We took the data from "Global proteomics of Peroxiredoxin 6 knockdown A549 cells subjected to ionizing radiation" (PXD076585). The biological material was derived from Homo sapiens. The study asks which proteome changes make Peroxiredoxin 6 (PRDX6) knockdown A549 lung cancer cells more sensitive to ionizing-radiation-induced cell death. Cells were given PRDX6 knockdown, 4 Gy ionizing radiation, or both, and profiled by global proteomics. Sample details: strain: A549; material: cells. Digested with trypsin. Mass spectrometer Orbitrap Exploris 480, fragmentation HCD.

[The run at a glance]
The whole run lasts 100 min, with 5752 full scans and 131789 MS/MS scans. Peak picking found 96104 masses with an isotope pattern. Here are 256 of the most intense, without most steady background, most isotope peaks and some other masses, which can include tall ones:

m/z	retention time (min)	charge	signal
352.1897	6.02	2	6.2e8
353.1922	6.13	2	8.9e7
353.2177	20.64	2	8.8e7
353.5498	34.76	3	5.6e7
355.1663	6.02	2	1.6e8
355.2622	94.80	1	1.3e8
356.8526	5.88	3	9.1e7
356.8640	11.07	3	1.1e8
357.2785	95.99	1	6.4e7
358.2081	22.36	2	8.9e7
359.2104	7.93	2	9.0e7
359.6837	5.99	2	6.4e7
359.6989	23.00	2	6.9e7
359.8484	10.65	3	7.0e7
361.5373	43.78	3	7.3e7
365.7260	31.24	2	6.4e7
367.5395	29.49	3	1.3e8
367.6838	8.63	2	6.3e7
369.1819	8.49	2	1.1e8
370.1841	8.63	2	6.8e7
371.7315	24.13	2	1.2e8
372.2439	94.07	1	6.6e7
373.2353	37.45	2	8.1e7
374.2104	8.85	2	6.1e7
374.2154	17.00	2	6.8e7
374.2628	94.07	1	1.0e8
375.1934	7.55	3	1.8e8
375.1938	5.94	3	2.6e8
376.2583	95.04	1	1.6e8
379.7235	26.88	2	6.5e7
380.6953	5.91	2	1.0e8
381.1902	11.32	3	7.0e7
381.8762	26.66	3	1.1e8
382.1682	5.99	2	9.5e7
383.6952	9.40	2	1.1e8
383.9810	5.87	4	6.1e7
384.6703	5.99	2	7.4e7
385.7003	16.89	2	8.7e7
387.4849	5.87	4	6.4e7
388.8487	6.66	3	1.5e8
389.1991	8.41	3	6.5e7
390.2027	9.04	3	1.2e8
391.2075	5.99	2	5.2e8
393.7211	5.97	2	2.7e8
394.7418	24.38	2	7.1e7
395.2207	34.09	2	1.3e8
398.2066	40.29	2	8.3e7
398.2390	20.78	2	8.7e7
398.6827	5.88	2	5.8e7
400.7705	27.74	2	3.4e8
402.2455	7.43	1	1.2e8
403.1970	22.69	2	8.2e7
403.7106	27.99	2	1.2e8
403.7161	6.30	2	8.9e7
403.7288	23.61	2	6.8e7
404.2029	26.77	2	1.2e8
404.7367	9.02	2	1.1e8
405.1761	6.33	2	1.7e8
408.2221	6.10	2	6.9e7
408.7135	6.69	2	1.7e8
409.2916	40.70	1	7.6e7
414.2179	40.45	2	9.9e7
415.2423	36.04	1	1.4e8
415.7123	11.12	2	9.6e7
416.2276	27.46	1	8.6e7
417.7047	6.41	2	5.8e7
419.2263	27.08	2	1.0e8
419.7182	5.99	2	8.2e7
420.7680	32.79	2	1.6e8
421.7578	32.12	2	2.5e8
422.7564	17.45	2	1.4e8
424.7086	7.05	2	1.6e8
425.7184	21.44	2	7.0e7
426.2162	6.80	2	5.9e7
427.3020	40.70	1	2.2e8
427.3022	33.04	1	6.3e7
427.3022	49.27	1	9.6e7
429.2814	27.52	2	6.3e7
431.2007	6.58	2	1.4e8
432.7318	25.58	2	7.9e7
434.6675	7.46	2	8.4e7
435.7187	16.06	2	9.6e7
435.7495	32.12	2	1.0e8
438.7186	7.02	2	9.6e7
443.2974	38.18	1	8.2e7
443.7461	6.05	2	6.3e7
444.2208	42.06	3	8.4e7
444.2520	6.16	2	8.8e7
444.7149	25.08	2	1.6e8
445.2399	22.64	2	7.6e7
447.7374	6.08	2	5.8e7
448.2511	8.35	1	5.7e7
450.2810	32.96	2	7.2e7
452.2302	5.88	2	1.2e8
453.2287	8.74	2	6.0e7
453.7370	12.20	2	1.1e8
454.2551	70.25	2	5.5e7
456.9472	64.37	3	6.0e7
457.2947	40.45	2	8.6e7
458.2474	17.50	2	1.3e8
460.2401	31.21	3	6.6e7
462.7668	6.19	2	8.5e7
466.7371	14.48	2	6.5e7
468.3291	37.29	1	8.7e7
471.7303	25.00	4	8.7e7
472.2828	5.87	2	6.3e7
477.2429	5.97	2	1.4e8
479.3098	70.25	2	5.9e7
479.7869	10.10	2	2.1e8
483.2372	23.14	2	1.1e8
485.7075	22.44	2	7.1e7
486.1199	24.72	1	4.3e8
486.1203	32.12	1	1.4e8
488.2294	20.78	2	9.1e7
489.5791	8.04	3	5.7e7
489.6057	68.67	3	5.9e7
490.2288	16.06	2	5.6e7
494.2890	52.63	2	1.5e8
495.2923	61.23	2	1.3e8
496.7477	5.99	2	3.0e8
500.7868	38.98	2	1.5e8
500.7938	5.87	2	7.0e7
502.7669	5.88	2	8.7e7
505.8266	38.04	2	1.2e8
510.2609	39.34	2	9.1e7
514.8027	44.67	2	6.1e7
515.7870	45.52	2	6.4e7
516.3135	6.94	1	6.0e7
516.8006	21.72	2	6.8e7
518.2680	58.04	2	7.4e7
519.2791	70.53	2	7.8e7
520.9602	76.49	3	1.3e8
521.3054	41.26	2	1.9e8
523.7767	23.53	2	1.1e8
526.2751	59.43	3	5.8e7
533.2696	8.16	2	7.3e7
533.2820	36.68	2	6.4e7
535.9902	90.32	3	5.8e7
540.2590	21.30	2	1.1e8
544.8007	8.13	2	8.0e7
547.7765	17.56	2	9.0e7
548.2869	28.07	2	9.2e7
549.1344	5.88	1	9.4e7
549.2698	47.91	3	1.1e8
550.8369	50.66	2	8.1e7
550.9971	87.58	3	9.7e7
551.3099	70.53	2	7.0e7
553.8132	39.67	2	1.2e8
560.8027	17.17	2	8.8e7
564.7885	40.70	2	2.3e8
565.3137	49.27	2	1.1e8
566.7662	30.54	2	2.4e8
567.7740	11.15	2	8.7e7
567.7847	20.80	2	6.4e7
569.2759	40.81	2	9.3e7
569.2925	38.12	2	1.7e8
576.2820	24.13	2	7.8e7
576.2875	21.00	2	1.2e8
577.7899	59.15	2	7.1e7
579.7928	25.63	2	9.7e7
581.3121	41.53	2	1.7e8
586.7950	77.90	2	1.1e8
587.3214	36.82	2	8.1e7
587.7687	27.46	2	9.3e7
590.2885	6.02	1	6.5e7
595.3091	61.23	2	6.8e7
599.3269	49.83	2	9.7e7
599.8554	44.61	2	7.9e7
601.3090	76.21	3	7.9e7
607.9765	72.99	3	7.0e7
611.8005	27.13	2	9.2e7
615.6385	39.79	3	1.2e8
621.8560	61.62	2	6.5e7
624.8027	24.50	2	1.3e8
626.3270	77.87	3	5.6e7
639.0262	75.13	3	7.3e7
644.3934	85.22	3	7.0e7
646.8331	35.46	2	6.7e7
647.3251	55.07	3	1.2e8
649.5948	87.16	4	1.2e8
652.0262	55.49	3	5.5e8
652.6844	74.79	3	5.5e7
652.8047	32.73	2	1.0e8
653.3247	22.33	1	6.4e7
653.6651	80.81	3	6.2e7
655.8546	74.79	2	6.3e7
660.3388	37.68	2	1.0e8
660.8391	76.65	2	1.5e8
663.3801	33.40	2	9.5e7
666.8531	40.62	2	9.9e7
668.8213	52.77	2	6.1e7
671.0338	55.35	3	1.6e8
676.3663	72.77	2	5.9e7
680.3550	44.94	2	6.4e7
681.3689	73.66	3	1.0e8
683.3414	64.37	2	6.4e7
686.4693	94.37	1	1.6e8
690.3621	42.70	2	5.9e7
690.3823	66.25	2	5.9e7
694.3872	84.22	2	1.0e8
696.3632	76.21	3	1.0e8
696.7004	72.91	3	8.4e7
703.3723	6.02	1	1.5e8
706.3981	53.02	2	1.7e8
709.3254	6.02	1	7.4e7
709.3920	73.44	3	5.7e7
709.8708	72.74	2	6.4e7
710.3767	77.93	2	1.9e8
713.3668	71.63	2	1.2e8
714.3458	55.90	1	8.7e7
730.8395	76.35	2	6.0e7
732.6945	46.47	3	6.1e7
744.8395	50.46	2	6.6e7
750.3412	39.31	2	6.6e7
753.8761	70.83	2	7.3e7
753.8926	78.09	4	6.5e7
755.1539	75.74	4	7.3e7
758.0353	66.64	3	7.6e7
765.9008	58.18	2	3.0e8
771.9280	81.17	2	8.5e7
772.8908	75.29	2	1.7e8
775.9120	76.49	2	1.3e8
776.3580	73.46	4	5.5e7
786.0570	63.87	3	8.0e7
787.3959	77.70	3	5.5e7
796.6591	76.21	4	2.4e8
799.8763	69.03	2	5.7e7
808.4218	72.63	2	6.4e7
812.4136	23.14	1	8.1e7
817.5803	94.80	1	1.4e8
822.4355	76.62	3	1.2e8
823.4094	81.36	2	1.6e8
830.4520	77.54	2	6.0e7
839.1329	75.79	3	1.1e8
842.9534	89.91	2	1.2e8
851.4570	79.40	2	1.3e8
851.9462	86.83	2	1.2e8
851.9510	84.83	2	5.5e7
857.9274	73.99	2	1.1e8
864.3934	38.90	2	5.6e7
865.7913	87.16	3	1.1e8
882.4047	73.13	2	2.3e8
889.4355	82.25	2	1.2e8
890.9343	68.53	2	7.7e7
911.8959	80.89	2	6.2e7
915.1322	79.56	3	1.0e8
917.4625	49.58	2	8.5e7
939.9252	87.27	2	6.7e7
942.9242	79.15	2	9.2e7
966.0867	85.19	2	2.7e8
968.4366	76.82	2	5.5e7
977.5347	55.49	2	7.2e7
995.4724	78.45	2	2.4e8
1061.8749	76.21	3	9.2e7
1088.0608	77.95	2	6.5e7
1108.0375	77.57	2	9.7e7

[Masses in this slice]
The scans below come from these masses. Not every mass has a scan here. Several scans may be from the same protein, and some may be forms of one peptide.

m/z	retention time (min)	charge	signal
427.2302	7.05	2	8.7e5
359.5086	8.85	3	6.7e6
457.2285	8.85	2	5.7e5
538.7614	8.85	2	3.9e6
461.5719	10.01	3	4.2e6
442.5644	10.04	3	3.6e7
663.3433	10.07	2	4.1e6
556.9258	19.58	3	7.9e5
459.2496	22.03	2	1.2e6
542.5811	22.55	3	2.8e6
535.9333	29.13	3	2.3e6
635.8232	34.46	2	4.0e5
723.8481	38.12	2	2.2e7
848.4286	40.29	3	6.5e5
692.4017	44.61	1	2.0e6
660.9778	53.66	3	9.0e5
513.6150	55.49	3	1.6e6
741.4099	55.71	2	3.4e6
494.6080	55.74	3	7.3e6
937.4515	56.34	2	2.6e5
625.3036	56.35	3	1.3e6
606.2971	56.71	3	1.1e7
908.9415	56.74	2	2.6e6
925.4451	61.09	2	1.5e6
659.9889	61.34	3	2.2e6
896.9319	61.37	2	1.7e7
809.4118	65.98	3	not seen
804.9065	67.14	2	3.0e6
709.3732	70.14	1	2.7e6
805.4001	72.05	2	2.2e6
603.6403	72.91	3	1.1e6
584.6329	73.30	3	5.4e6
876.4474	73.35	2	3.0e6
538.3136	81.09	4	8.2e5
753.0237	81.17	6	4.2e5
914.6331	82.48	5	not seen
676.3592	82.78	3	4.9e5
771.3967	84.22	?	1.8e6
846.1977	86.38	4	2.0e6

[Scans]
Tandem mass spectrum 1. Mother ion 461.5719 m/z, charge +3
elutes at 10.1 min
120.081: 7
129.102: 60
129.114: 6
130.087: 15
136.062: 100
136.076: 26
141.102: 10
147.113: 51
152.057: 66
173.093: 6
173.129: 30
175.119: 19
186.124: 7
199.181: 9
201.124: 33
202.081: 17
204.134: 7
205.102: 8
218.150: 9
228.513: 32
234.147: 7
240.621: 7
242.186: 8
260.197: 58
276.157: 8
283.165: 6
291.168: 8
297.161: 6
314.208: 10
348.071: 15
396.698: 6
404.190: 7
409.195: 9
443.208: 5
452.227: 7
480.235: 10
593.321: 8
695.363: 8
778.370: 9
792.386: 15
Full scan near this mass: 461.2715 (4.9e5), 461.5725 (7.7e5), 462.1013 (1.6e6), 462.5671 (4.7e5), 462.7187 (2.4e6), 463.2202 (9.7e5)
Annotated peaks:
y1 +K: 147.113
y2 +S: 234.147
b3 +RDH: 409.195
b3++: 205.102
b4 +A: 480.235
b4++: 240.621
b5 +L: 593.321
b5++: 297.161
y1-H2O: 129.102
y1-NH3: 130.087
y3-NH3++: 173.093
a1: 129.114
Interpretation: RDHALLEE[Carbamidomethyl]QSK
Est. probability: 35%
Not ruled out: RDHALLE[Carbamidomethyl]EQSK - 35%

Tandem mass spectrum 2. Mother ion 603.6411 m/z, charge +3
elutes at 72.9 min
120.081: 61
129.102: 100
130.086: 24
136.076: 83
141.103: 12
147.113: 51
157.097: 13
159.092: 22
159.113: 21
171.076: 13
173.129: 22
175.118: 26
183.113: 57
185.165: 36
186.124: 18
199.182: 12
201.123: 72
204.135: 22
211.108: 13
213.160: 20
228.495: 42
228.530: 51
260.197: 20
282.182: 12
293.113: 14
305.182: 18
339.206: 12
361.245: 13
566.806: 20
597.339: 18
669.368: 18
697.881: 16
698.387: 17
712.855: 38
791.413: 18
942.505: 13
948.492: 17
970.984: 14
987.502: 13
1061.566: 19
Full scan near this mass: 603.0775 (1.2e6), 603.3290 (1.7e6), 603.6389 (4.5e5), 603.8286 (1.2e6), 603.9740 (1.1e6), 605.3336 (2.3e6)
Annotated peaks:
y1 +K: 147.113
y2 +L: 260.197
y8: 1061.566
y9++ +A: 566.806
y11++ +YE: 712.855
y1-H2O: 129.102
y1-NH3: 130.086
b2-H2O: 211.108
a2: 201.123
imm(Y): 136.076
imm(W): 159.092
Interpretation: EVGVYEALK[Carbamidomethyl]DDSWLK
Est. probability: 20%
Not ruled out: EVGVYEALKD[Carbamidomethyl]DSWLK - 10%; EVGVYEALKDD[Carbamidomethyl]SWLK - 10%

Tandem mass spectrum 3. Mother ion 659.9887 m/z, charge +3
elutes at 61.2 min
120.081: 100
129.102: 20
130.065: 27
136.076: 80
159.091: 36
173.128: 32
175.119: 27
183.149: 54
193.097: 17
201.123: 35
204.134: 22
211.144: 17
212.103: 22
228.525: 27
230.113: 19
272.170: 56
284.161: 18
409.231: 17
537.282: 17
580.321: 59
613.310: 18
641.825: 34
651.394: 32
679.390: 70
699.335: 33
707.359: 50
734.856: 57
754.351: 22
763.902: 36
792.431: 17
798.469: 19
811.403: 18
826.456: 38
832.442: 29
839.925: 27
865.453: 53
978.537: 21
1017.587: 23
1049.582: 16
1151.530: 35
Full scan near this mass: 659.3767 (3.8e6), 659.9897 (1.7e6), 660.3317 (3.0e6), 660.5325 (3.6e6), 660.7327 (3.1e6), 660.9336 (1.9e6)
Annotated peaks:
y1 +K[Carbamidomethyl]: 204.134
y6: 792.431
y9 +DED: 1151.530
y12++ +ENI: 754.351
b3 +AGT: 230.113
b3-H2O: 212.103
imm(F): 120.081
Interpretation: AGTQIENIDEDFRDGLK[Carbamidomethyl]
Est. probability: 20%
Not ruled out: AGTQIENIDEDFRD[Carbamidomethyl]GLK - 15%

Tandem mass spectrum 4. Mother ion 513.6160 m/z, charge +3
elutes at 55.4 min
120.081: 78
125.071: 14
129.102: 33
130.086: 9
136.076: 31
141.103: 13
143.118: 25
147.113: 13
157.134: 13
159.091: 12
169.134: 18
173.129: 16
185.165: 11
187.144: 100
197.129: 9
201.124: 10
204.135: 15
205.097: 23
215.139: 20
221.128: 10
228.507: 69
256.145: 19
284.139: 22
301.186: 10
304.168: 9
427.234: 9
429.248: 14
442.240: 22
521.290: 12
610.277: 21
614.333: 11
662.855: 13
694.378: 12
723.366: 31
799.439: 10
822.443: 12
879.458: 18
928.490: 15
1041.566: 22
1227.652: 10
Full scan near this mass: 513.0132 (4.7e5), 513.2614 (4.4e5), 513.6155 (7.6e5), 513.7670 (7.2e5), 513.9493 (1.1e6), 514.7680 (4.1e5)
Annotated peaks:
y1 +K: 147.113
y6: 799.439
y7 +E: 928.490
y8 +L: 1041.566
y8++: 521.290
y9 +W: 1227.652
y9++: 614.333
y10++ +P: 662.855
y10+++: 442.240
b2 +TI: 215.139
y1-H2O: 129.102
y1-NH3: 130.086
b2-H2O: 197.129
a2: 187.144
imm(W): 159.091
Interpretation: TIPWLED[Carbamidomethyl]RVPQK
Est. probability: 30%

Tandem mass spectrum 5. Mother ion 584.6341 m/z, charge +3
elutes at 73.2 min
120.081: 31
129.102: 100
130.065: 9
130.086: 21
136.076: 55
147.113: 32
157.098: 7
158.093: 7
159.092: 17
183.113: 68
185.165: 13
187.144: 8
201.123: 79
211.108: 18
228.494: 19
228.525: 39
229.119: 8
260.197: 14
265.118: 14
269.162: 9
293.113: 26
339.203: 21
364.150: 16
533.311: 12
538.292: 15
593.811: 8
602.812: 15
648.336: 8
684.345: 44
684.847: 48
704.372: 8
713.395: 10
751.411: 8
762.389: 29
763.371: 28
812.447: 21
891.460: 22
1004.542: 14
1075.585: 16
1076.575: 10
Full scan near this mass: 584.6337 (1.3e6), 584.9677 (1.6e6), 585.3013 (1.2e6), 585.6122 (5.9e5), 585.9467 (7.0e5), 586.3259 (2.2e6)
Annotated peaks:
y1 +K: 147.113
y2 +L: 260.197
y4 +SW: 533.311
y5 +D: 648.336
y6 +D: 763.371
y7 +K: 891.460
y8 +L: 1004.542
y9 +A: 1075.585
y9++: 538.292
y10++ +E: 602.812
y11++ +Y: 684.345
y13++ +GV: 762.389
b2 +EV: 229.119
y1-H2O: 129.102
y1-NH3: 130.086
y10-H2O++: 593.811
b2-H2O: 211.108
a2: 201.123
VG internal: 157.098
YE-CO internal: 265.118
YE internal: 293.113
YEA internal: 364.150
imm(Y): 136.076
imm(W): 159.092
y11++ M+1: 684.847
Interpretation: EVGVYEALKDDSWLK
Est. probability: 99%

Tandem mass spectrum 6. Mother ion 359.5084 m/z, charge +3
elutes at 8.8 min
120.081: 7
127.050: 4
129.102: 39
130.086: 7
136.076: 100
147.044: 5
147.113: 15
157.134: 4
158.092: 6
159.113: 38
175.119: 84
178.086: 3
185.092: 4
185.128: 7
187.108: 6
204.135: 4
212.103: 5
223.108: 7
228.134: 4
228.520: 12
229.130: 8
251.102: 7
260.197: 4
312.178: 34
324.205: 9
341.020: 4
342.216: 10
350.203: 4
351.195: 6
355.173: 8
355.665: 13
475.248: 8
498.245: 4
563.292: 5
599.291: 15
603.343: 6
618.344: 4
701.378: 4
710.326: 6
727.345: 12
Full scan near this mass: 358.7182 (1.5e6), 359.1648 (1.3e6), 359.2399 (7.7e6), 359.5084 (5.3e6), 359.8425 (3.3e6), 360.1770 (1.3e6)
Annotated peaks:
y1 +R: 175.119
y2 +H: 312.178
y4 +AD: 498.245
y5 +T: 599.291
y6 +Q: 727.345
b2 +YS: 251.102
y1-NH3: 158.092
y6-NH3: 710.326
y6-H2O++: 355.173
y6-NH3++: 355.665
a2: 223.108
SV-CO internal: 159.113
SV internal: 187.108
VQ internal: 228.134
imm(Y): 136.076
Interpretation: YSVQTADHR
Est. probability: 99%

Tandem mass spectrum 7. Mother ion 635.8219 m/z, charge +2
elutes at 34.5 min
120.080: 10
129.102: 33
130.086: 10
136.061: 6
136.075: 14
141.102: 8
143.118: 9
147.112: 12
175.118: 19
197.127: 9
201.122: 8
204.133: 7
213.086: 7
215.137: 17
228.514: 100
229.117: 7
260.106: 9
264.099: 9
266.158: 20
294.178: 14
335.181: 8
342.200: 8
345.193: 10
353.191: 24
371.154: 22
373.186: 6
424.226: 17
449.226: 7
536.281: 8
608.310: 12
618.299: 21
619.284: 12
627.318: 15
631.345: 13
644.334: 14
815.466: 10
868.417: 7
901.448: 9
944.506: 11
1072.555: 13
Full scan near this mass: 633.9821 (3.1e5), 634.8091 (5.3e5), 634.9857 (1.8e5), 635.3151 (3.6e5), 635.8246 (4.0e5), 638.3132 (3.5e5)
Annotated peaks: none made
Interpretation: none found

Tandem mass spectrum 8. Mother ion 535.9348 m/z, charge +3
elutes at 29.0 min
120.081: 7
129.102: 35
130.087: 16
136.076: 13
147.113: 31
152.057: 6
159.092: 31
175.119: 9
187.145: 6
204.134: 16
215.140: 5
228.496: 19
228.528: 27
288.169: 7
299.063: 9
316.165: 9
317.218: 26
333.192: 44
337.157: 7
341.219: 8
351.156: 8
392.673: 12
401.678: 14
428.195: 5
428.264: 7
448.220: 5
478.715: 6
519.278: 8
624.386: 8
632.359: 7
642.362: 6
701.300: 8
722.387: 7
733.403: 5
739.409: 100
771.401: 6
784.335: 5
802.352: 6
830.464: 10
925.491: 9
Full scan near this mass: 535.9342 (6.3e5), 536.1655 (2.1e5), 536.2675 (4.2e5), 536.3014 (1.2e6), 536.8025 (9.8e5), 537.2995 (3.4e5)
Annotated peaks: none made
Interpretation: unidentified

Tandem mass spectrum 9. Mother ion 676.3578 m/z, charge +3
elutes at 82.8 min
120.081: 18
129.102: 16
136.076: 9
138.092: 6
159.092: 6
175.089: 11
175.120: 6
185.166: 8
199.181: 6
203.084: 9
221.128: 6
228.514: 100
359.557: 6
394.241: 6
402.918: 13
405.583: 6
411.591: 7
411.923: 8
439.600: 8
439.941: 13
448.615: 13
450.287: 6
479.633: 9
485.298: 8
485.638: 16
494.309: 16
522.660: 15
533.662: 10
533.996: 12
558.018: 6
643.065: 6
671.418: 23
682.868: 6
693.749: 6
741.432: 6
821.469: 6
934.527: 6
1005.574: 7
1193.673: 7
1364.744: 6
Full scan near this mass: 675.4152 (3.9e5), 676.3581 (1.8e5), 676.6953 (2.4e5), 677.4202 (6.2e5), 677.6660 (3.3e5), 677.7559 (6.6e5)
Annotated peaks:
y1 +R: 175.120
y3 +FK: 450.287
y6 +Q[Deamidated]EL: 821.469
y7 +I: 934.527
y8 +A: 1005.574
y10 +ST: 1193.673
y12 +GN: 1364.744
y12++: 682.868
b2 +MA: 203.084
a2: 175.089
imm(F): 120.081
Interpretation: MAVTFIGNSTAIQ[Deamidated]ELFKR
Est. probability: 85%

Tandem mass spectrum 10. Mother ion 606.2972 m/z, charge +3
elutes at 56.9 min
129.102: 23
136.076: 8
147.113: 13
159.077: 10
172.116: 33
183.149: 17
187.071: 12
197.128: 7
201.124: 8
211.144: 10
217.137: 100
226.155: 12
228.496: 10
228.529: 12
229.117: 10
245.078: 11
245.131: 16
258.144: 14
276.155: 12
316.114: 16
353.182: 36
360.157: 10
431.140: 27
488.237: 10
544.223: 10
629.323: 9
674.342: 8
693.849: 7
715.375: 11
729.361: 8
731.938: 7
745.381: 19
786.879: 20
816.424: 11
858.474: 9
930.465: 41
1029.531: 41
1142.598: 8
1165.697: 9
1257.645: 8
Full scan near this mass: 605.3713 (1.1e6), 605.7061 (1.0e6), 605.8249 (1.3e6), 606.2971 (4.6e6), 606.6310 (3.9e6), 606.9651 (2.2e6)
Annotated peaks:
y1 +K: 147.113
y2 +E: 276.155
y4 +PD: 488.237
y6 +AR: 715.375
y7 +T: 816.424
y8 +N: 930.465
y9 +V: 1029.531
y11 +DI: 1257.645
y11++: 629.323
y12++ +E: 693.849
y13++ +A: 729.361
y14++ +D: 786.879
b2 +ML: 245.131
b3 +D: 360.157
y1-H2O: 129.102
y2-H2O: 258.144
a2: 217.137
DA-CO internal: 159.077
DA internal: 187.071
LD-CO internal: 201.124
LD internal: 229.117
ED internal: 245.078
DAE internal: 316.114
DAED internal: 431.140
Interpretation: MLDAEDIVNTARPDEK
Est. probability: 99%

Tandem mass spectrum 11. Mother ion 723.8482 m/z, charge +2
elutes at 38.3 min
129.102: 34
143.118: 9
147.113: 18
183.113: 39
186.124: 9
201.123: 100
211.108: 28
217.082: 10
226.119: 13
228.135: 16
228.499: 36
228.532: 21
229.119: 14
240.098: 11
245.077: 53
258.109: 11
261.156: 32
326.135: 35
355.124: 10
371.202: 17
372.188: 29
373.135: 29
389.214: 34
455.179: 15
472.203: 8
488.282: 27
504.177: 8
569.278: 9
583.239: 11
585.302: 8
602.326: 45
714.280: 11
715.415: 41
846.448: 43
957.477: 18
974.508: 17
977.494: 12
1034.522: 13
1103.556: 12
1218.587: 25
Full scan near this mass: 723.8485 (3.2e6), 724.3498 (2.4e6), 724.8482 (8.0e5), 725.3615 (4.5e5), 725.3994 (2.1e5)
Annotated peaks:
y1 +K: 147.113
y2 +N: 261.156
y3 +Q: 389.214
y4 +V: 488.282
y5 +N: 602.326
y6 +L: 715.415
y7 +M: 846.448
y8 +Q: 974.508
y9 +E: 1103.556
y10 +D: 1218.587
b2 +EV: 229.119
y1-H2O: 129.102
y3-H2O: 371.202
y3-NH3: 372.188
y5-NH3: 585.302
y8-NH3: 957.477
b2-H2O: 211.108
b3-H2O: 326.135
b4-H2O: 455.179
b5-H2O: 583.239
b6-H2O: 714.280
a2: 201.123
DE-CO internal: 217.082
LN internal: 228.135
EQ-H2O internal: 240.098
DE internal: 245.077
EQ internal: 258.109
DEQ-H2O internal: 355.124
DEQ internal: 373.135
VDEQ internal: 472.203
DEQM internal: 504.177
Interpretation: EVDEQMLNVQNK
Est. probability: 99%

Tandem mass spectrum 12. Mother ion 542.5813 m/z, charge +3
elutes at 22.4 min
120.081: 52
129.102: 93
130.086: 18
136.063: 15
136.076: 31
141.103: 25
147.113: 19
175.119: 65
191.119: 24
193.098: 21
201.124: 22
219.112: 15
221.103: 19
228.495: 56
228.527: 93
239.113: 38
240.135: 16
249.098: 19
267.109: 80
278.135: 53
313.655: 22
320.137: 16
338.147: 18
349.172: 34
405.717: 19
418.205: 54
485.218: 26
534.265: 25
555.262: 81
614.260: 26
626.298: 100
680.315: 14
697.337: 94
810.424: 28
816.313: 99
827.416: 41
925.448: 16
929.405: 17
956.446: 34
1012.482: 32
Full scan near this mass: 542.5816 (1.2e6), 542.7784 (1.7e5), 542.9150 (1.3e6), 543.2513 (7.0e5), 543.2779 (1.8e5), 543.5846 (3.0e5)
Annotated peaks:
y1 +R: 175.119
y3 +QD: 418.205
y4 +H: 555.262
y4++: 278.135
y5 +A: 626.298
y5++: 313.655
y6 +A: 697.337
y6++: 349.172
y7 +L: 810.424
y7++: 405.717
y8 +D: 925.448
y9 +S: 1012.482
y12++ +AFE: 680.315
b2 +HE: 267.109
b3 +A: 338.147
b4 +F: 485.218
b5 +E: 614.260
b7 +SD: 816.313
b8 +L: 929.405
b2-H2O: 249.098
b3-H2O: 320.137
a2: 239.113
AF-CO internal: 191.119
AF internal: 219.112
imm(F): 120.081
Interpretation: HEAFESDLAAHQDR
Est. probability: 99%

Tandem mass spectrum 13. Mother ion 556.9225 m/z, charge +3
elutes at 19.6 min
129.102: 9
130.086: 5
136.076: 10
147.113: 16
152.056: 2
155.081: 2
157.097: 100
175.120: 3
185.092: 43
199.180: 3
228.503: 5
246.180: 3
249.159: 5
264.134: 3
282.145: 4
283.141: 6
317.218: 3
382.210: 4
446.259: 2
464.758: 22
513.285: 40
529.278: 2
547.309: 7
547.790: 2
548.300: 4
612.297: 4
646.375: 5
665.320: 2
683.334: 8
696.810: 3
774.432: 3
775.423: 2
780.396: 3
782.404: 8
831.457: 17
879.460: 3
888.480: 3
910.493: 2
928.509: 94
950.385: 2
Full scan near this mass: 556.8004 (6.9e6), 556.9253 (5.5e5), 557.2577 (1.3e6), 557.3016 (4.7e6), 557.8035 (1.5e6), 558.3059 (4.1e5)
Annotated peaks:
y1 +R: 175.120
y8: 950.385
y12++: 696.810
a2: 249.159
imm(Y): 136.076
Interpretation: YLAADK[Carbamidomethyl]DGNVTC[Carbamidomethyl]ER
Est. probability: 15%
Not ruled out: YLAAD[Carbamidomethyl]KDGNVTC[Carbamidomethyl]ER - 5%; [Carbamidomethyl]-YLAADKDGNVTC[Carbamidomethyl]ER - 5%

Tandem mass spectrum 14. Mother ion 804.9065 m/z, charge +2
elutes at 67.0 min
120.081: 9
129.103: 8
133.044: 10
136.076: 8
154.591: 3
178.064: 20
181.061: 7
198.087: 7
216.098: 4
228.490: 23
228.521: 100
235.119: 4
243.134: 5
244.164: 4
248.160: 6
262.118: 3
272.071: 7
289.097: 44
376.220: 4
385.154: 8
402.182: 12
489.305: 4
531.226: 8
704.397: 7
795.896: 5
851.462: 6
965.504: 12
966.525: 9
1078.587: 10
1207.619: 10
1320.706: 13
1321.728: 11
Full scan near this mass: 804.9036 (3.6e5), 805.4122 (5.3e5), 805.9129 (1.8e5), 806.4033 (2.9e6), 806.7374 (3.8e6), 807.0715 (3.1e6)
Annotated peaks:
y2 +TK: 248.160
y3 +Q: 376.220
y4 +L: 489.305
y6 +NT: 704.397
y7 +F: 851.462
y8 +N: 965.504
y9 +I: 1078.587
y10 +E: 1207.619
y11 +L: 1320.706
b2 +C[Carbamidomethyl]Q: 289.097
b3 +L: 402.182
b4 +E: 531.226
y1-H2O: 129.103
b2-NH3: 272.071
b3-NH3: 385.154
a1: 133.044
precursor-H2O++: 795.896
NT-H2O internal: 198.087
NT internal: 216.098
LE internal: 243.134
NF internal: 262.118
imm(F): 120.081
Interpretation: C[Carbamidomethyl]QLEINFNTLQTK
Est. probability: 99%

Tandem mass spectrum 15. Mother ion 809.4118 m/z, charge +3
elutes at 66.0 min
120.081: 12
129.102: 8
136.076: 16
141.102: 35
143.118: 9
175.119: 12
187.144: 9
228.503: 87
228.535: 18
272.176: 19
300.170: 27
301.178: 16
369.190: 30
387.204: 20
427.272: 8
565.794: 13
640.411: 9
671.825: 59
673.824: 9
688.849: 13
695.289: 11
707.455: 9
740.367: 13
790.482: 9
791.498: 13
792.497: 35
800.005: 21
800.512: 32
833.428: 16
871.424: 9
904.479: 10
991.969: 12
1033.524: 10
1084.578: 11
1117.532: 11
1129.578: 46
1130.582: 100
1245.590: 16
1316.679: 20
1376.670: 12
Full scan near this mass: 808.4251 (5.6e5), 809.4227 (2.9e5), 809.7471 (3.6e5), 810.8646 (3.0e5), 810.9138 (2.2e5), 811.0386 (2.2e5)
Annotated peaks:
y1 +R: 175.119
y8: 833.428
y12: 1245.590
y13++ +P: 671.825
b3 +K[Carbamidomethyl]QI: 427.272
b8: 1084.578
y18-NH3++: 991.969
b11-NH3++: 688.849
Interpretation: K[Carbamidomethyl]QIWTLEQPPDEAGSAAVC[Carbamidomethyl]LR
Est. probability: 15%
Not ruled out: KQIWTLE[Carbamidomethyl]QPPDEAGSAAVC[Carbamidomethyl]LR - 10%

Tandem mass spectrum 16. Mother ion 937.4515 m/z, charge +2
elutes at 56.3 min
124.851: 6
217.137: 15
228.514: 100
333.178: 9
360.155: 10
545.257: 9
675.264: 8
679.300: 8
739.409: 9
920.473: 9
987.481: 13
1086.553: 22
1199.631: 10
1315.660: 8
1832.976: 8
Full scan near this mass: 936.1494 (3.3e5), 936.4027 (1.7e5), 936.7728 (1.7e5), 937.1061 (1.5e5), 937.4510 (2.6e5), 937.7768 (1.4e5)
Annotated peaks:
y2 +E[Carbamidomethyl]K: 333.178
y4 +PD: 545.257
y8: 987.481
y9 +V: 1086.553
y10 +I: 1199.631
b3 +MLD: 360.155
b6 +AED: 675.264
a2: 217.137
Interpretation: MLDAEDIVNTARPDE[Carbamidomethyl]K
Est. probability: 35%

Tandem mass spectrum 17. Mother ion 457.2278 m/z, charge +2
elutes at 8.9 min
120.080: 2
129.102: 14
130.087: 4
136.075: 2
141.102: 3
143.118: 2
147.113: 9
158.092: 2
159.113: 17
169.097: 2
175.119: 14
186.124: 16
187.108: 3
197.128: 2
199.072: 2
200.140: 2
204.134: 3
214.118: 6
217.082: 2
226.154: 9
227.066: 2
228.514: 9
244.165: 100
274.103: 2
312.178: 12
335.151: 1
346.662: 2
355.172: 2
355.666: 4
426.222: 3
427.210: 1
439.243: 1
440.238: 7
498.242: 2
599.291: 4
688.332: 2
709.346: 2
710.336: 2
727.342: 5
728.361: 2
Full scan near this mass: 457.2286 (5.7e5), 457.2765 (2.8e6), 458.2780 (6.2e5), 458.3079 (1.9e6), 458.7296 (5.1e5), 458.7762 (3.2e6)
Relative to scan 6, this peptide measures about 163.06 Da lighter. The two peak together, so the shorter may have broken off the longer in the ion source. The peaks in common include that scan's y1, y2, y4, y5 and y6.
Annotated peaks:
y1 +R: 175.119
y2 +H: 312.178
y4 +AD: 498.242
y5 +T: 599.291
y6 +Q: 727.342
b2 +SV: 187.108
y1-NH3: 158.092
y6-H2O++: 355.172
y6-NH3++: 355.666
b2-H2O: 169.097
a2: 159.113
Interpretation: SVQTADHR
Est. probability: 99%

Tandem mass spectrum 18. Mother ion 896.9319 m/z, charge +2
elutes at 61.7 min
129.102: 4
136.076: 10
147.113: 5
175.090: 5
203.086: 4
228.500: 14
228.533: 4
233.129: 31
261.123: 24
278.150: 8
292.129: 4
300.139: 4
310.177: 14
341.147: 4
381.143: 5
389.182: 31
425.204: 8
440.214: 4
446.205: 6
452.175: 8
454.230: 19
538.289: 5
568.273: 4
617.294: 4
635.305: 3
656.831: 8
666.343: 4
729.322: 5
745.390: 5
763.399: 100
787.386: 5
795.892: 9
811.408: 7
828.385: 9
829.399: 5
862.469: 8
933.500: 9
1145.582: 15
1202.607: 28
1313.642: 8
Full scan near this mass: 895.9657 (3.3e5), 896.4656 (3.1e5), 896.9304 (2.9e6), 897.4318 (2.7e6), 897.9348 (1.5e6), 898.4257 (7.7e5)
Annotated peaks:
y1 +K: 147.113
y2 +Y: 310.177
y3 +D: 425.204
y4 +L: 538.289
y6 +GA: 666.343
y7 +P: 763.399
y8 +V: 862.469
y9 +A: 933.500
y11 +PD: 1145.582
y12 +G: 1202.607
y15++ +PYQ: 795.892
b2 +MA: 203.086
b3 +P: 300.139
y1-H2O: 129.102
y7-H2O: 745.390
y13-NH3: 1313.642
y13-H2O++: 656.831
y15-NH3++: 787.386
a2: 175.090
PY-CO internal: 233.129
PY internal: 261.123
YQ internal: 292.129
GPDA internal: 341.147
PYQ internal: 389.182
PYQG internal: 446.205
PGALD internal: 454.230
PGALDY internal: 617.294
imm(Y): 136.076
Interpretation: MAPYQGPDAVPGALDYK
Est. probability: 99%

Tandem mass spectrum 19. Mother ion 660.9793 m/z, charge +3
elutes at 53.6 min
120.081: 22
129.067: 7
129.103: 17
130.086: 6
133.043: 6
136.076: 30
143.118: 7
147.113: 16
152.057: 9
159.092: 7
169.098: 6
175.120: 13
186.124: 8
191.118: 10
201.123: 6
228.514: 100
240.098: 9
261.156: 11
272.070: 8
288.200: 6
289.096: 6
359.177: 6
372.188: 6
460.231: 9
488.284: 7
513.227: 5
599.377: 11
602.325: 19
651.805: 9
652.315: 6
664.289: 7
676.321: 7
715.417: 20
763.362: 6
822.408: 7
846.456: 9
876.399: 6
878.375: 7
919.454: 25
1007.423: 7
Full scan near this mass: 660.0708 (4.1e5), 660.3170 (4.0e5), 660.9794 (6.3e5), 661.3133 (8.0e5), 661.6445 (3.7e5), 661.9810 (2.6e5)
Annotated peaks:
y1 +K: 147.113
y2 +N: 261.156
y4 +VQ: 488.284
y5 +N: 602.325
y6 +L: 715.417
y7 +M: 846.456
b5: 664.289
b6 +V: 763.362
b7 +D: 878.375
b8 +E: 1007.423
y1-H2O: 129.103
y1-NH3: 130.086
y3-NH3: 372.188
MLN internal: 359.177
Interpretation: [Carbamidomethyl]-MSMKEVDEQMLNVQNK
Est. probability: 25%
Not ruled out: MSMK[Carbamidomethyl]EVDEQMLNVQNK - 20%; MSM[Carbamidomethyl]KEVDEQMLNVQNK - 15%; MSMKE[Carbamidomethyl]VDEQMLNVQNK - 5%

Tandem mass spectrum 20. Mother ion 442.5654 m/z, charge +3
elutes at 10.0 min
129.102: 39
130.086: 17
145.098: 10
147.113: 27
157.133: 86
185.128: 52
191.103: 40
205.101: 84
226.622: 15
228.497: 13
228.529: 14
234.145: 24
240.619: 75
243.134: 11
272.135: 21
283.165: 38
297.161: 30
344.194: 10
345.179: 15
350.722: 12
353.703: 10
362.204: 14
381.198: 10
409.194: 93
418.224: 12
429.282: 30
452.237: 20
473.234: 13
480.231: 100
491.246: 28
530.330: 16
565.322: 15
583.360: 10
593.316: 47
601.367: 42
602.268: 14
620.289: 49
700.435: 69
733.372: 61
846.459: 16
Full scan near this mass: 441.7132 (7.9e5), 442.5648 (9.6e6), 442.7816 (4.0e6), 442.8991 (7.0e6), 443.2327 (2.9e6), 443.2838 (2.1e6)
Annotated peaks:
y1 +K: 147.113
y2 +S: 234.145
y3 +Q: 362.204
y4 +E: 491.246
y5 +E: 620.289
y6 +L: 733.372
y7 +L: 846.459
b2 +RD: 272.135
b3 +H: 409.194
b3++: 205.101
b4 +A: 480.231
b4++: 240.619
b5 +L: 593.316
b5++: 297.161
b6++ +L: 353.703
b7++ +E: 418.224
y1-H2O: 129.102
y1-NH3: 130.086
y3-H2O: 344.194
y3-NH3: 345.179
y4-H2O: 473.234
a3: 381.198
a4: 452.237
a5: 565.322
AL-CO internal: 157.133
AL internal: 185.128
LE internal: 243.134
Interpretation: RDHALLEEQSK
Est. probability: 99%

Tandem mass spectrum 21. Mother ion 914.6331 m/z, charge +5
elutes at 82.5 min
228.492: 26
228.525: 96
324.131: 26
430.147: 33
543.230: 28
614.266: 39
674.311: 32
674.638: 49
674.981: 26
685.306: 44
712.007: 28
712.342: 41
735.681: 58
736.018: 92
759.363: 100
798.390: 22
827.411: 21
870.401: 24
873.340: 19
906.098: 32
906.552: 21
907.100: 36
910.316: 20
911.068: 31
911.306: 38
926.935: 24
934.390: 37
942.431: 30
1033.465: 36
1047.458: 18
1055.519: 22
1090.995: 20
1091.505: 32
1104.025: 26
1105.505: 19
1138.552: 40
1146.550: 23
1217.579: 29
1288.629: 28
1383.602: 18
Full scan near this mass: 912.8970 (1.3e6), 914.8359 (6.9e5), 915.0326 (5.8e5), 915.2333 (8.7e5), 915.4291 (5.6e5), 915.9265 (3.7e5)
Annotated peaks:
y7: 827.411
y8 +D: 942.431
y9 +Y: 1105.505
y11 +DY: 1383.602
y14++ +NEL: 870.401
y15++ +L: 926.935
y18++ +AQE: 1090.995
b2 +H[Carbamidomethyl]E: 324.131
b7: 873.340
b17+++: 674.311
b18+++ +I: 712.007
b19+++ +A: 735.681
b20++ +A: 1138.552
b20+++: 759.363
b18+++ M+1: 712.342
b19+++ M+1: 736.018
y18++ M+1: 1091.505
Interpretation: H[Carbamidomethyl]EAFESDLAAHQDRVEQIAAIAQELNELDYYDSHNVNTR
Est. probability: 15%
Not ruled out: [Carbamidomethyl]-HEAFESDLAAHQDRVEQIAAIAQELNELDYYDSHNVNTR - 10%; HE[Carbamidomethyl]AFESDLAAHQDRVEQIAAIAQELNELDYYDSHNVNTR - 10%

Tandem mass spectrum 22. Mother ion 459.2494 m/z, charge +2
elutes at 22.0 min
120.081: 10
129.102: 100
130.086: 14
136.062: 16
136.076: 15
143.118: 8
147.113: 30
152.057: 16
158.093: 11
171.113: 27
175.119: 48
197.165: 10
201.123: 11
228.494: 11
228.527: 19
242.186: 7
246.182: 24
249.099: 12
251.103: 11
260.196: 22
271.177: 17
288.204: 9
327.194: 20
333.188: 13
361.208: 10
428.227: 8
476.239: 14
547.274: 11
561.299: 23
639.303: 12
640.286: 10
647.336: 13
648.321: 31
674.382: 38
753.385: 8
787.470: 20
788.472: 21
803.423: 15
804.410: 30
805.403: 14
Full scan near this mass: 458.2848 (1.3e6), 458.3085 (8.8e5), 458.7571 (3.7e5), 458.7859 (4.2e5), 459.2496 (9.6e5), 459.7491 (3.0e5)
Annotated peaks:
y1 +K: 147.113
y2 +V: 246.182
y3 +D: 361.208
y4 +N[Deamidated]: 476.239
y5 +A: 547.274
y6 +T: 648.321
y8 +GV: 804.410
b2 +LG: 171.113
y1-H2O: 129.102
y1-NH3: 130.086
b8-H2O: 753.385
a2: 143.118
a3: 242.186
Interpretation: LGVTAN[Deamidated]DVK
Est. probability: 99%

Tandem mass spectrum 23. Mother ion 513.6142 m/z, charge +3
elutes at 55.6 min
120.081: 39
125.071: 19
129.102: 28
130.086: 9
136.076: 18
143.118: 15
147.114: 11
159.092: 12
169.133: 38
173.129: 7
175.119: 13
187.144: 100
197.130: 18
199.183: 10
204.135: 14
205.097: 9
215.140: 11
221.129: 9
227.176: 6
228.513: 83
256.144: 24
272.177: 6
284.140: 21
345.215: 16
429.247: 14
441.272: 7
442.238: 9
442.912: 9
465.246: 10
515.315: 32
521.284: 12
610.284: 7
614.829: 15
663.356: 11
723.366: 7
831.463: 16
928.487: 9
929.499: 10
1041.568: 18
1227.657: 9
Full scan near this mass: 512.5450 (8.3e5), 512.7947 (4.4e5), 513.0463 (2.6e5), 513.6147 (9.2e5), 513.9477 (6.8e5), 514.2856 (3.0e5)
Annotated peaks: none made
Interpretation: unidentified

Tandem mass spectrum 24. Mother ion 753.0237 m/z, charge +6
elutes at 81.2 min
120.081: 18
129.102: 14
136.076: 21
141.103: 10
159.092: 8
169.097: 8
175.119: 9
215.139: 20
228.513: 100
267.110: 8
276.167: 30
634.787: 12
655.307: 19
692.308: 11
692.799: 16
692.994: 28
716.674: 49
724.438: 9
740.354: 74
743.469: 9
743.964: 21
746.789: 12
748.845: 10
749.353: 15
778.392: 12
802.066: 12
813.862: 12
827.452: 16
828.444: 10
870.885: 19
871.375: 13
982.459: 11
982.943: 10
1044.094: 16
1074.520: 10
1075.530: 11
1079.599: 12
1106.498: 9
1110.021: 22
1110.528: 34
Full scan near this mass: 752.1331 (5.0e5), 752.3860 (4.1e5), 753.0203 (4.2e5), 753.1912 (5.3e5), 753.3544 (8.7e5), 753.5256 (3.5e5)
Annotated peaks:
y1 +R: 175.119
y2 +T: 276.167
y9: 1106.498
y11++ +DY: 692.799
y12++ +L: 749.353
y13++ +E: 813.862
y14++ +N: 870.885
b2 +HE: 267.110
b17++: 982.459
b17+++: 655.307
b18+++ +I: 692.994
b19++ +A: 1074.520
b19+++: 716.674
b20++ +A: 1110.021
b20+++: 740.354
y16-H2O++: 982.943
imm(F): 120.081
imm(Y): 136.076
b20++ M+1: 1110.528
Interpretation: HEAFESDLAAHQDRVEQIAAIAQELNELDYYDSHNVN[Deamidated]TR
Est. probability: 55%
Not ruled out: HEAFESDLAAHQDRVEQIAAIAQELNELDYYDSHN[Deamidated]VNTR - 15%; HEAFESDLAAHQDRVEQIAAIAQELNELDYYDSHNVNTR as its M+1 isotope - 5%; HEAFESDLAAHQDRVEQIAAIAQELN[Deamidated]ELDYYDSHNVNTR - 5%

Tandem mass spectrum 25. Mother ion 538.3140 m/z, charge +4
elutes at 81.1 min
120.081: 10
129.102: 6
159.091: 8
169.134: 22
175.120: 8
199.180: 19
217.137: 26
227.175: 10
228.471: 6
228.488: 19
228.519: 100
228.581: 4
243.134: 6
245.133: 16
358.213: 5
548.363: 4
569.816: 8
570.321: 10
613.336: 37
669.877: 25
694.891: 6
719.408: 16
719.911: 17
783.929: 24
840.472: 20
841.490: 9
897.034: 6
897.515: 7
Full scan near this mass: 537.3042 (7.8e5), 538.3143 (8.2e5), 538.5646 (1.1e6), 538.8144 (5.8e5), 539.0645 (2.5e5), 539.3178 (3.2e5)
Annotated peaks:
y1 +R: 175.120
y9++: 569.816
y10++ +S: 613.336
y11++ +I: 669.877
y12++ +V: 719.408
y13++ +E: 783.929
y14++ +L: 840.472
b2 +LM: 245.133
b3 +L: 358.213
a2: 217.137
LL-CO internal: 199.180
LL internal: 227.175
LE internal: 243.134
y9++ M+1: 570.321
y12++ M+1: 719.911
Interpretation: LMLLLEVISGERLPK[Carbamidomethyl]PER
Est. probability: 40%
Not ruled out: LMLLLEVISGERLPKPE[Carbamidomethyl]R - 15%; LMLLLEVISGE[Carbamidomethyl]RLPKPER - 15%

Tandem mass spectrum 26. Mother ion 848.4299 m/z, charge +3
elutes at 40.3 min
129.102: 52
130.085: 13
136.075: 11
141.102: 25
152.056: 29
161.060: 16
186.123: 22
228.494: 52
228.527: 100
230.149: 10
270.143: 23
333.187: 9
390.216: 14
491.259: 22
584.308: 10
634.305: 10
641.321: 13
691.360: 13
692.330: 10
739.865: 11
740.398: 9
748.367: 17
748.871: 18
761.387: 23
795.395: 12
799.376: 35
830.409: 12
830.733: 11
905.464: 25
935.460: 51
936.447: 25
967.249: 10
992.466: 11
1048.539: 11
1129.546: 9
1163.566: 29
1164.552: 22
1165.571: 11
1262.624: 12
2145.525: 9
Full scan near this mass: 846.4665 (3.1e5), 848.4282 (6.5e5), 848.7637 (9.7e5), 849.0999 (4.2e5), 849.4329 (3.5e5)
Annotated peaks:
y2 +WK: 333.187
y3 +G: 390.216
y4 +T: 491.259
y8: 761.387
y10 +SS: 935.460
y11 +I: 1048.539
y12 +D: 1163.566
y13 +V: 1262.624
b2 +KT: 230.149
b10++: 584.308
b11++ +N: 641.321
b13++ +VD: 748.367
y1-H2O: 129.102
y1-NH3: 130.085
y9-H2O: 830.409
b13-NH3++: 739.865
b13++ M+1: 748.871
Interpretation: KTPVK[Carbamidomethyl]EPNSENVDISSGGGVTGWK
Est. probability: 15%
Not ruled out: [Carbamidomethyl]-KTPVKEPNSENVDISSGGGVTGWK - 5%; KTPVKEPNSE[Carbamidomethyl]NVDISSGGGVTGWK - 5%; KTPVKE[Carbamidomethyl]PNSENVDISSGGGVTGWK - 5%

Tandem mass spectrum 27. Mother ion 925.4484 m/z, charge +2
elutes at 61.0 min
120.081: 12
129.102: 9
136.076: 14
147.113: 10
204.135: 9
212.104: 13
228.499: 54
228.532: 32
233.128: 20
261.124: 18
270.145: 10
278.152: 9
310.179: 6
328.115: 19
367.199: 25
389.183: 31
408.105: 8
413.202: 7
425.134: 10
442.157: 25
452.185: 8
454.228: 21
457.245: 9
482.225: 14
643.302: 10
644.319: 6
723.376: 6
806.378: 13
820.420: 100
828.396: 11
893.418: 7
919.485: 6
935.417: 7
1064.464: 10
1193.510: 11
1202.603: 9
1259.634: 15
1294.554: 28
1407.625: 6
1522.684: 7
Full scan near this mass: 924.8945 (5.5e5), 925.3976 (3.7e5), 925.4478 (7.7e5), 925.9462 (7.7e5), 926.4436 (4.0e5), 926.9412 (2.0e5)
Compared with scan 18, this peptide measures about 57.03 Da heavier. Recurring here: scan 18's y1 and y2. Moved by the same mass: scan 18's y3 to 482.225, y6 to 723.376, y7 to 820.420, y8 to 919.485, y11 to 1202.603.
Annotated peaks:
y1 +K: 147.113
y2 +Y: 310.179
y3 +D[Carbamidomethyl]: 482.225
y6 +GAL: 723.376
y7 +P: 820.420
y8 +V: 919.485
y11 +PDA: 1202.603
y12 +G: 1259.634
y1-H2O: 129.102
b15-H2O: 1522.684
PYQ internal: 389.183
imm(Y): 136.076
Interpretation: MAPYQGPDAVPGALD[Carbamidomethyl]YK
Est. probability: 60%
Not ruled out: MAPYQGPDAVPGALDYK[Carbamidomethyl] - 5%

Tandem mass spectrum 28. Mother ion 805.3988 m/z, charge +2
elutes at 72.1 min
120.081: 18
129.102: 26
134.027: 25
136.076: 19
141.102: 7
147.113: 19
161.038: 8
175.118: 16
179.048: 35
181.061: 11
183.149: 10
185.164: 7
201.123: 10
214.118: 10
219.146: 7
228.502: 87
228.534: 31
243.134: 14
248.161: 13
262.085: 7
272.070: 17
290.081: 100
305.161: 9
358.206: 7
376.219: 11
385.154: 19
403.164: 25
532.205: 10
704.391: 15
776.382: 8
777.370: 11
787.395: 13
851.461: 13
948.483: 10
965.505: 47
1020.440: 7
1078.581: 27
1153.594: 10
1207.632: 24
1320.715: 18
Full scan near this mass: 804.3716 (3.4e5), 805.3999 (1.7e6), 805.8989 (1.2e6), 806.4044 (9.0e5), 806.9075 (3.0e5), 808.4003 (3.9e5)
Relative to scan 14, this peptide measures about 0.98 Da heavier. Recurring here: that scan's y2, y3, y6, y7, y8, y9, y10 and y11. Moved by the same mass: that scan's b2 to 290.081, b3 to 403.164, b4 to 532.205.
Annotated peaks:
y1 +K: 147.113
y2 +T: 248.161
y3 +Q: 376.219
y6 +NTL: 704.391
y7 +F: 851.461
y8 +N: 965.505
y9 +I: 1078.581
y10 +E: 1207.632
y11 +L: 1320.715
b2 +C[Carbamidomethyl]Q[Deamidated]: 290.081
b3 +L: 403.164
b4 +E: 532.205
b8: 1020.440
y1-H2O: 129.102
y3-H2O: 358.206
y8-NH3: 948.483
b2-H2O: 272.070
b3-H2O: 385.154
a2: 262.085
Q[Deamidated]L internal: 243.134
imm(F): 120.081
Interpretation: C[Carbamidomethyl]Q[Deamidated]LEINFNTLQTK
Est. probability: 99%

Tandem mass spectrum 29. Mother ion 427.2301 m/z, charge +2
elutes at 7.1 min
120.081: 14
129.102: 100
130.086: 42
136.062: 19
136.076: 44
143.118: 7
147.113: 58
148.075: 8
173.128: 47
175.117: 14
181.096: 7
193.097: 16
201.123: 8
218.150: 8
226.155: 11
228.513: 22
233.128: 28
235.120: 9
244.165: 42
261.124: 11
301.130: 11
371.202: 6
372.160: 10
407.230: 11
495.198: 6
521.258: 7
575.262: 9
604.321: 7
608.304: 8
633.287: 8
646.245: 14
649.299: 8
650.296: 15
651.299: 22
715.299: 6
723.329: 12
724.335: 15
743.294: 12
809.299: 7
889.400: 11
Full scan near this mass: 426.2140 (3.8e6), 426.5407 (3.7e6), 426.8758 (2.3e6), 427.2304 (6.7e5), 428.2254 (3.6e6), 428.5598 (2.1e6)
Annotated peaks:
y1 +K: 147.113
y5++: 244.165
b5: 495.198
y1-H2O: 129.102
y1-NH3: 130.086
Interpretation: GDH[Carbamidomethyl]AGVLK
Est. probability: 20%
Not ruled out: GD[Carbamidomethyl]HAGVLK - 10%

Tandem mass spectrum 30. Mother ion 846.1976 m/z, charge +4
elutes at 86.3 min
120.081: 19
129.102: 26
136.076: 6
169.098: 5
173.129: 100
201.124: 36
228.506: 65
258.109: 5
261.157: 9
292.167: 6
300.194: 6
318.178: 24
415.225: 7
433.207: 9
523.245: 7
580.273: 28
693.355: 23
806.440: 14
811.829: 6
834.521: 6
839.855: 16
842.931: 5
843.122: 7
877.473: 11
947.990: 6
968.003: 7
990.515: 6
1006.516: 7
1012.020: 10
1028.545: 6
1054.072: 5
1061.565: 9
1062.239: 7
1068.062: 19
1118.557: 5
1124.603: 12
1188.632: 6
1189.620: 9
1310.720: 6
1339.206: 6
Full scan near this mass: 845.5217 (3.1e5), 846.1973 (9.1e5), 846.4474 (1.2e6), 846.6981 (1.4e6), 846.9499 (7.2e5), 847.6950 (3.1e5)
Annotated peaks:
y2 +NK: 261.157
y3 +D[Carbamidomethyl]: 433.207
y4 +F: 580.273
y5 +I: 693.355
y6 +L: 806.440
y7 +A: 877.473
y8 +E: 1006.516
b2 +SI: 201.124
b3 +V: 300.194
b4 +D: 415.225
b18++: 1068.062
b19++ +I: 1124.603
b20++ +Q: 1188.632
y1-H2O: 129.102
a2: 173.129
EQ internal: 258.109
YK internal: 292.167
imm(F): 120.081
imm(Y): 136.076
Interpretation: SIVDYKPNLDLLEQQHQLIQEALIFD[Carbamidomethyl]NK
Est. probability: 35%

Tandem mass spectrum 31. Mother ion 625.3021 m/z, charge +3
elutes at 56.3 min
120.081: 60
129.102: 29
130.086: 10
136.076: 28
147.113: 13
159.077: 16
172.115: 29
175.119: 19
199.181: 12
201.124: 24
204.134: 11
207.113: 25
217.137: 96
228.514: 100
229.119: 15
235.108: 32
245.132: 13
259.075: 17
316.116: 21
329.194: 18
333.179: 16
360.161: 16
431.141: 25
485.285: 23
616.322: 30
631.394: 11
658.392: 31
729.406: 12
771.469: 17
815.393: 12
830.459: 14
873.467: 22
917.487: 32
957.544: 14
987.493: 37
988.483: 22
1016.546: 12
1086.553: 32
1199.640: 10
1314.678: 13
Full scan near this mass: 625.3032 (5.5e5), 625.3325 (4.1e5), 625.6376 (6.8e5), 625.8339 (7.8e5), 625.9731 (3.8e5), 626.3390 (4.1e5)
Relative to scan 10, the neutral mass is about 57.01 Da heavier. Recurring here: that scan's b2, b3 and y1. Shifted by that mass, divided by the ion's charge: scan 10's y2 to 333.179, y8 to 987.493, y9 to 1086.553, y11 to 1314.678, y14++ to 815.393.
Annotated peaks:
y1 +K: 147.113
y2 +E[Carbamidomethyl]: 333.179
y8: 987.493
y9 +V: 1086.553
y10 +I: 1199.640
y11 +D: 1314.678
y14++ +DAE: 815.393
b2 +ML: 245.132
b3 +D: 360.161
y1-H2O: 129.102
y1-NH3: 130.086
a2: 217.137
DAE internal: 316.116
TAR internal: 329.194
DAED internal: 431.141
Interpretation: MLDAEDIVNTARPDE[Carbamidomethyl]K
Est. probability: 70%

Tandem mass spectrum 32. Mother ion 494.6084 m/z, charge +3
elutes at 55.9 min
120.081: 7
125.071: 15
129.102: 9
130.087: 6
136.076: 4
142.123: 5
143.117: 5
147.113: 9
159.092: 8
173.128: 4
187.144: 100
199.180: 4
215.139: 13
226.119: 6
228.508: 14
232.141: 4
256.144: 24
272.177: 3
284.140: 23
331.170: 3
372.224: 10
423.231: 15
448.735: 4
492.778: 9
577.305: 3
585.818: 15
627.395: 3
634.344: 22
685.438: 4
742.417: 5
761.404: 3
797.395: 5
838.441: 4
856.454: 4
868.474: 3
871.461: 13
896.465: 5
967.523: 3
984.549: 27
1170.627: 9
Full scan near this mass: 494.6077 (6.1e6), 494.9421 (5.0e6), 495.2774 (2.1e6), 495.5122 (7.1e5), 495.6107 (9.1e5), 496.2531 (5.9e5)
Annotated peaks:
y1 +K: 147.113
y3 +PQ: 372.224
y5 +RV: 627.395
y6 +D: 742.417
y7 +E: 871.461
y8 +L: 984.549
y8++: 492.778
y9 +W: 1170.627
y9++: 585.818
y10++ +P: 634.344
y10+++: 423.231
b2 +TI: 215.139
y1-H2O: 129.102
y1-NH3: 130.087
y8-NH3: 967.523
y9-NH3++: 577.305
a2: 187.144
PQ internal: 226.119
PW-CO internal: 256.144
PW internal: 284.140
PWLEDR internal: 797.395
imm(W): 159.092
Interpretation: TIPWLEDRVPQK
Est. probability: 99%

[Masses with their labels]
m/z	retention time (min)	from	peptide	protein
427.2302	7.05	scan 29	GDH[Carbamidomethyl]AGVLK (only a guess)	FSCN1, if the peptide is right
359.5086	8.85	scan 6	YSVQTADHR	FSCN1
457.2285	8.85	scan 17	SVQTADHR	FSCN1
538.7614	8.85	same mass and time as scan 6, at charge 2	YSVQTADHR	FSCN1
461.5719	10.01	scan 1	RDHALLEE[Carbamidomethyl]QSK (only a guess)	ACTN4, if the peptide is right
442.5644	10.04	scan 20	RDHALLEEQSK	ACTN4
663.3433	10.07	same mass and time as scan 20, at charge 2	RDHALLEEQSK	ACTN4
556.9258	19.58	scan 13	YLAADK[Carbamidomethyl]DGNVTC[Carbamidomethyl]ER (only a guess)	FSCN1, if the peptide is right
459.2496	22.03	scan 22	LGVTAN[Deamidated]DVK	MDH1
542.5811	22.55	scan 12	HEAFESDLAAHQDR	ACTN4 (or a close relative)
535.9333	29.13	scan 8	unassigned	-
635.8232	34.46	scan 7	unassigned	-
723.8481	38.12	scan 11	EVDEQMLNVQNK	TUBB (or a close relative)
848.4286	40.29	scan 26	KTPVK[Carbamidomethyl]EPNSENVDISSGGGVTGWK (only a guess)	RAB10, if the peptide is right
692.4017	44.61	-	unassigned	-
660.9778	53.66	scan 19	[Carbamidomethyl]-MSMKEVDEQMLNVQNK (only a guess)	TUBB (or a close relative), if the peptide is right
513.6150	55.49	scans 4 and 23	TIPWLED[Carbamidomethyl]RVPQK (only a guess)	ACTN4, if the peptide is right
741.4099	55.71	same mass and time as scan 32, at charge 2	TIPWLEDRVPQK	ACTN4
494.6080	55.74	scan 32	TIPWLEDRVPQK	ACTN4
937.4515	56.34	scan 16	MLDAEDIVNTARPDE[Carbamidomethyl]K (only a guess)	ACTN4, if the peptide is right
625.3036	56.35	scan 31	MLDAEDIVNTARPDE[Carbamidomethyl]K (uncertain)	ACTN4, if the peptide is right
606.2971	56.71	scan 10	MLDAEDIVNTARPDEK	ACTN4
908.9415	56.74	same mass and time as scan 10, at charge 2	MLDAEDIVNTARPDEK	ACTN4
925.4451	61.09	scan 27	MAPYQGPDAVPGALD[Carbamidomethyl]YK (uncertain)	ACTN4, if the peptide is right
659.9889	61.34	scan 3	AGTQIENIDEDFRDGLK[Carbamidomethyl] (only a guess)	ACTN4, if the peptide is right
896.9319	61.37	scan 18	MAPYQGPDAVPGALDYK	ACTN4
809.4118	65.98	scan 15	K[Carbamidomethyl]QIWTLEQPPDEAGSAAVC[Carbamidomethyl]LR (only a guess)	FSCN1, if the peptide is right
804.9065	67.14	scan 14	C[Carbamidomethyl]QLEINFNTLQTK	ACTN4 (or a close relative)
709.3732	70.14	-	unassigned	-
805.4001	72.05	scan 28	C[Carbamidomethyl]Q[Deamidated]LEINFNTLQTK	ACTN4 (or a close relative)
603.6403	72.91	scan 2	EVGVYEALK[Carbamidomethyl]DDSWLK (only a guess)	MDH1, if the peptide is right
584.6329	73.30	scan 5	EVGVYEALKDDSWLK	MDH1
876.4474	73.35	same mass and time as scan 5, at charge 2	EVGVYEALKDDSWLK	MDH1
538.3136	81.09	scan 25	LMLLLEVISGERLPK[Carbamidomethyl]PER (only a guess)	ACTN4, if the peptide is right
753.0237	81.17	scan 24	HEAFESDLAAHQDRVEQIAAIAQELNELDYYDSHNVN[Deamidated]TR (modification uncertain)	ACTN4
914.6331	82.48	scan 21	H[Carbamidomethyl]EAFESDLAAHQDRVEQIAAIAQELNELDYYDSHNVNTR (only a guess)	ACTN4, if the peptide is right
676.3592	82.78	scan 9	MAVTFIGNSTAIQ[Deamidated]ELFKR	TUBB
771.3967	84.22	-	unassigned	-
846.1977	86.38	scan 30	SIVDYKPNLDLLEQQHQLIQEALIFD[Carbamidomethyl]NK (only a guess)	ACTN4, if the peptide is right

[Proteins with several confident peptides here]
- Scans 5 and 22: 2 peptides of Malate dehydrogenase, cytoplasmic (MDH1, P40925). These scans cover residues 171-179 and 206-220 of its 334 residues. Scan 2 may belong here too.
- Scans 6 and 17: 2 peptides of Fascin (FSCN1, Q16658). These scans cover residues 186-194 of its 493 residues. Scans 13, 15 and 29 may belong here too.
- Scans 9 and 11: 2 peptides of Tubulin beta chain (TUBB, P07437). These scans cover residues 325-336 and 363-380 of its 444 residues. 1 of the peptides could also come from a close relative. Scan 19 may belong here too.
- Scans 10, 12, 14, 18, 20, 24, 28 and 32: 7 peptides of Alpha-actinin-4 (ACTN4, O43707). These scans cover residues 240-255, 312-323, 351-363, 456-494, 633-643 and 883-899 of its 911 residues. 2 of the peptides could also come from a close relative. Scans 1, 3, 4, 16, 21, 25, 27, 30 and 31 may belong here too.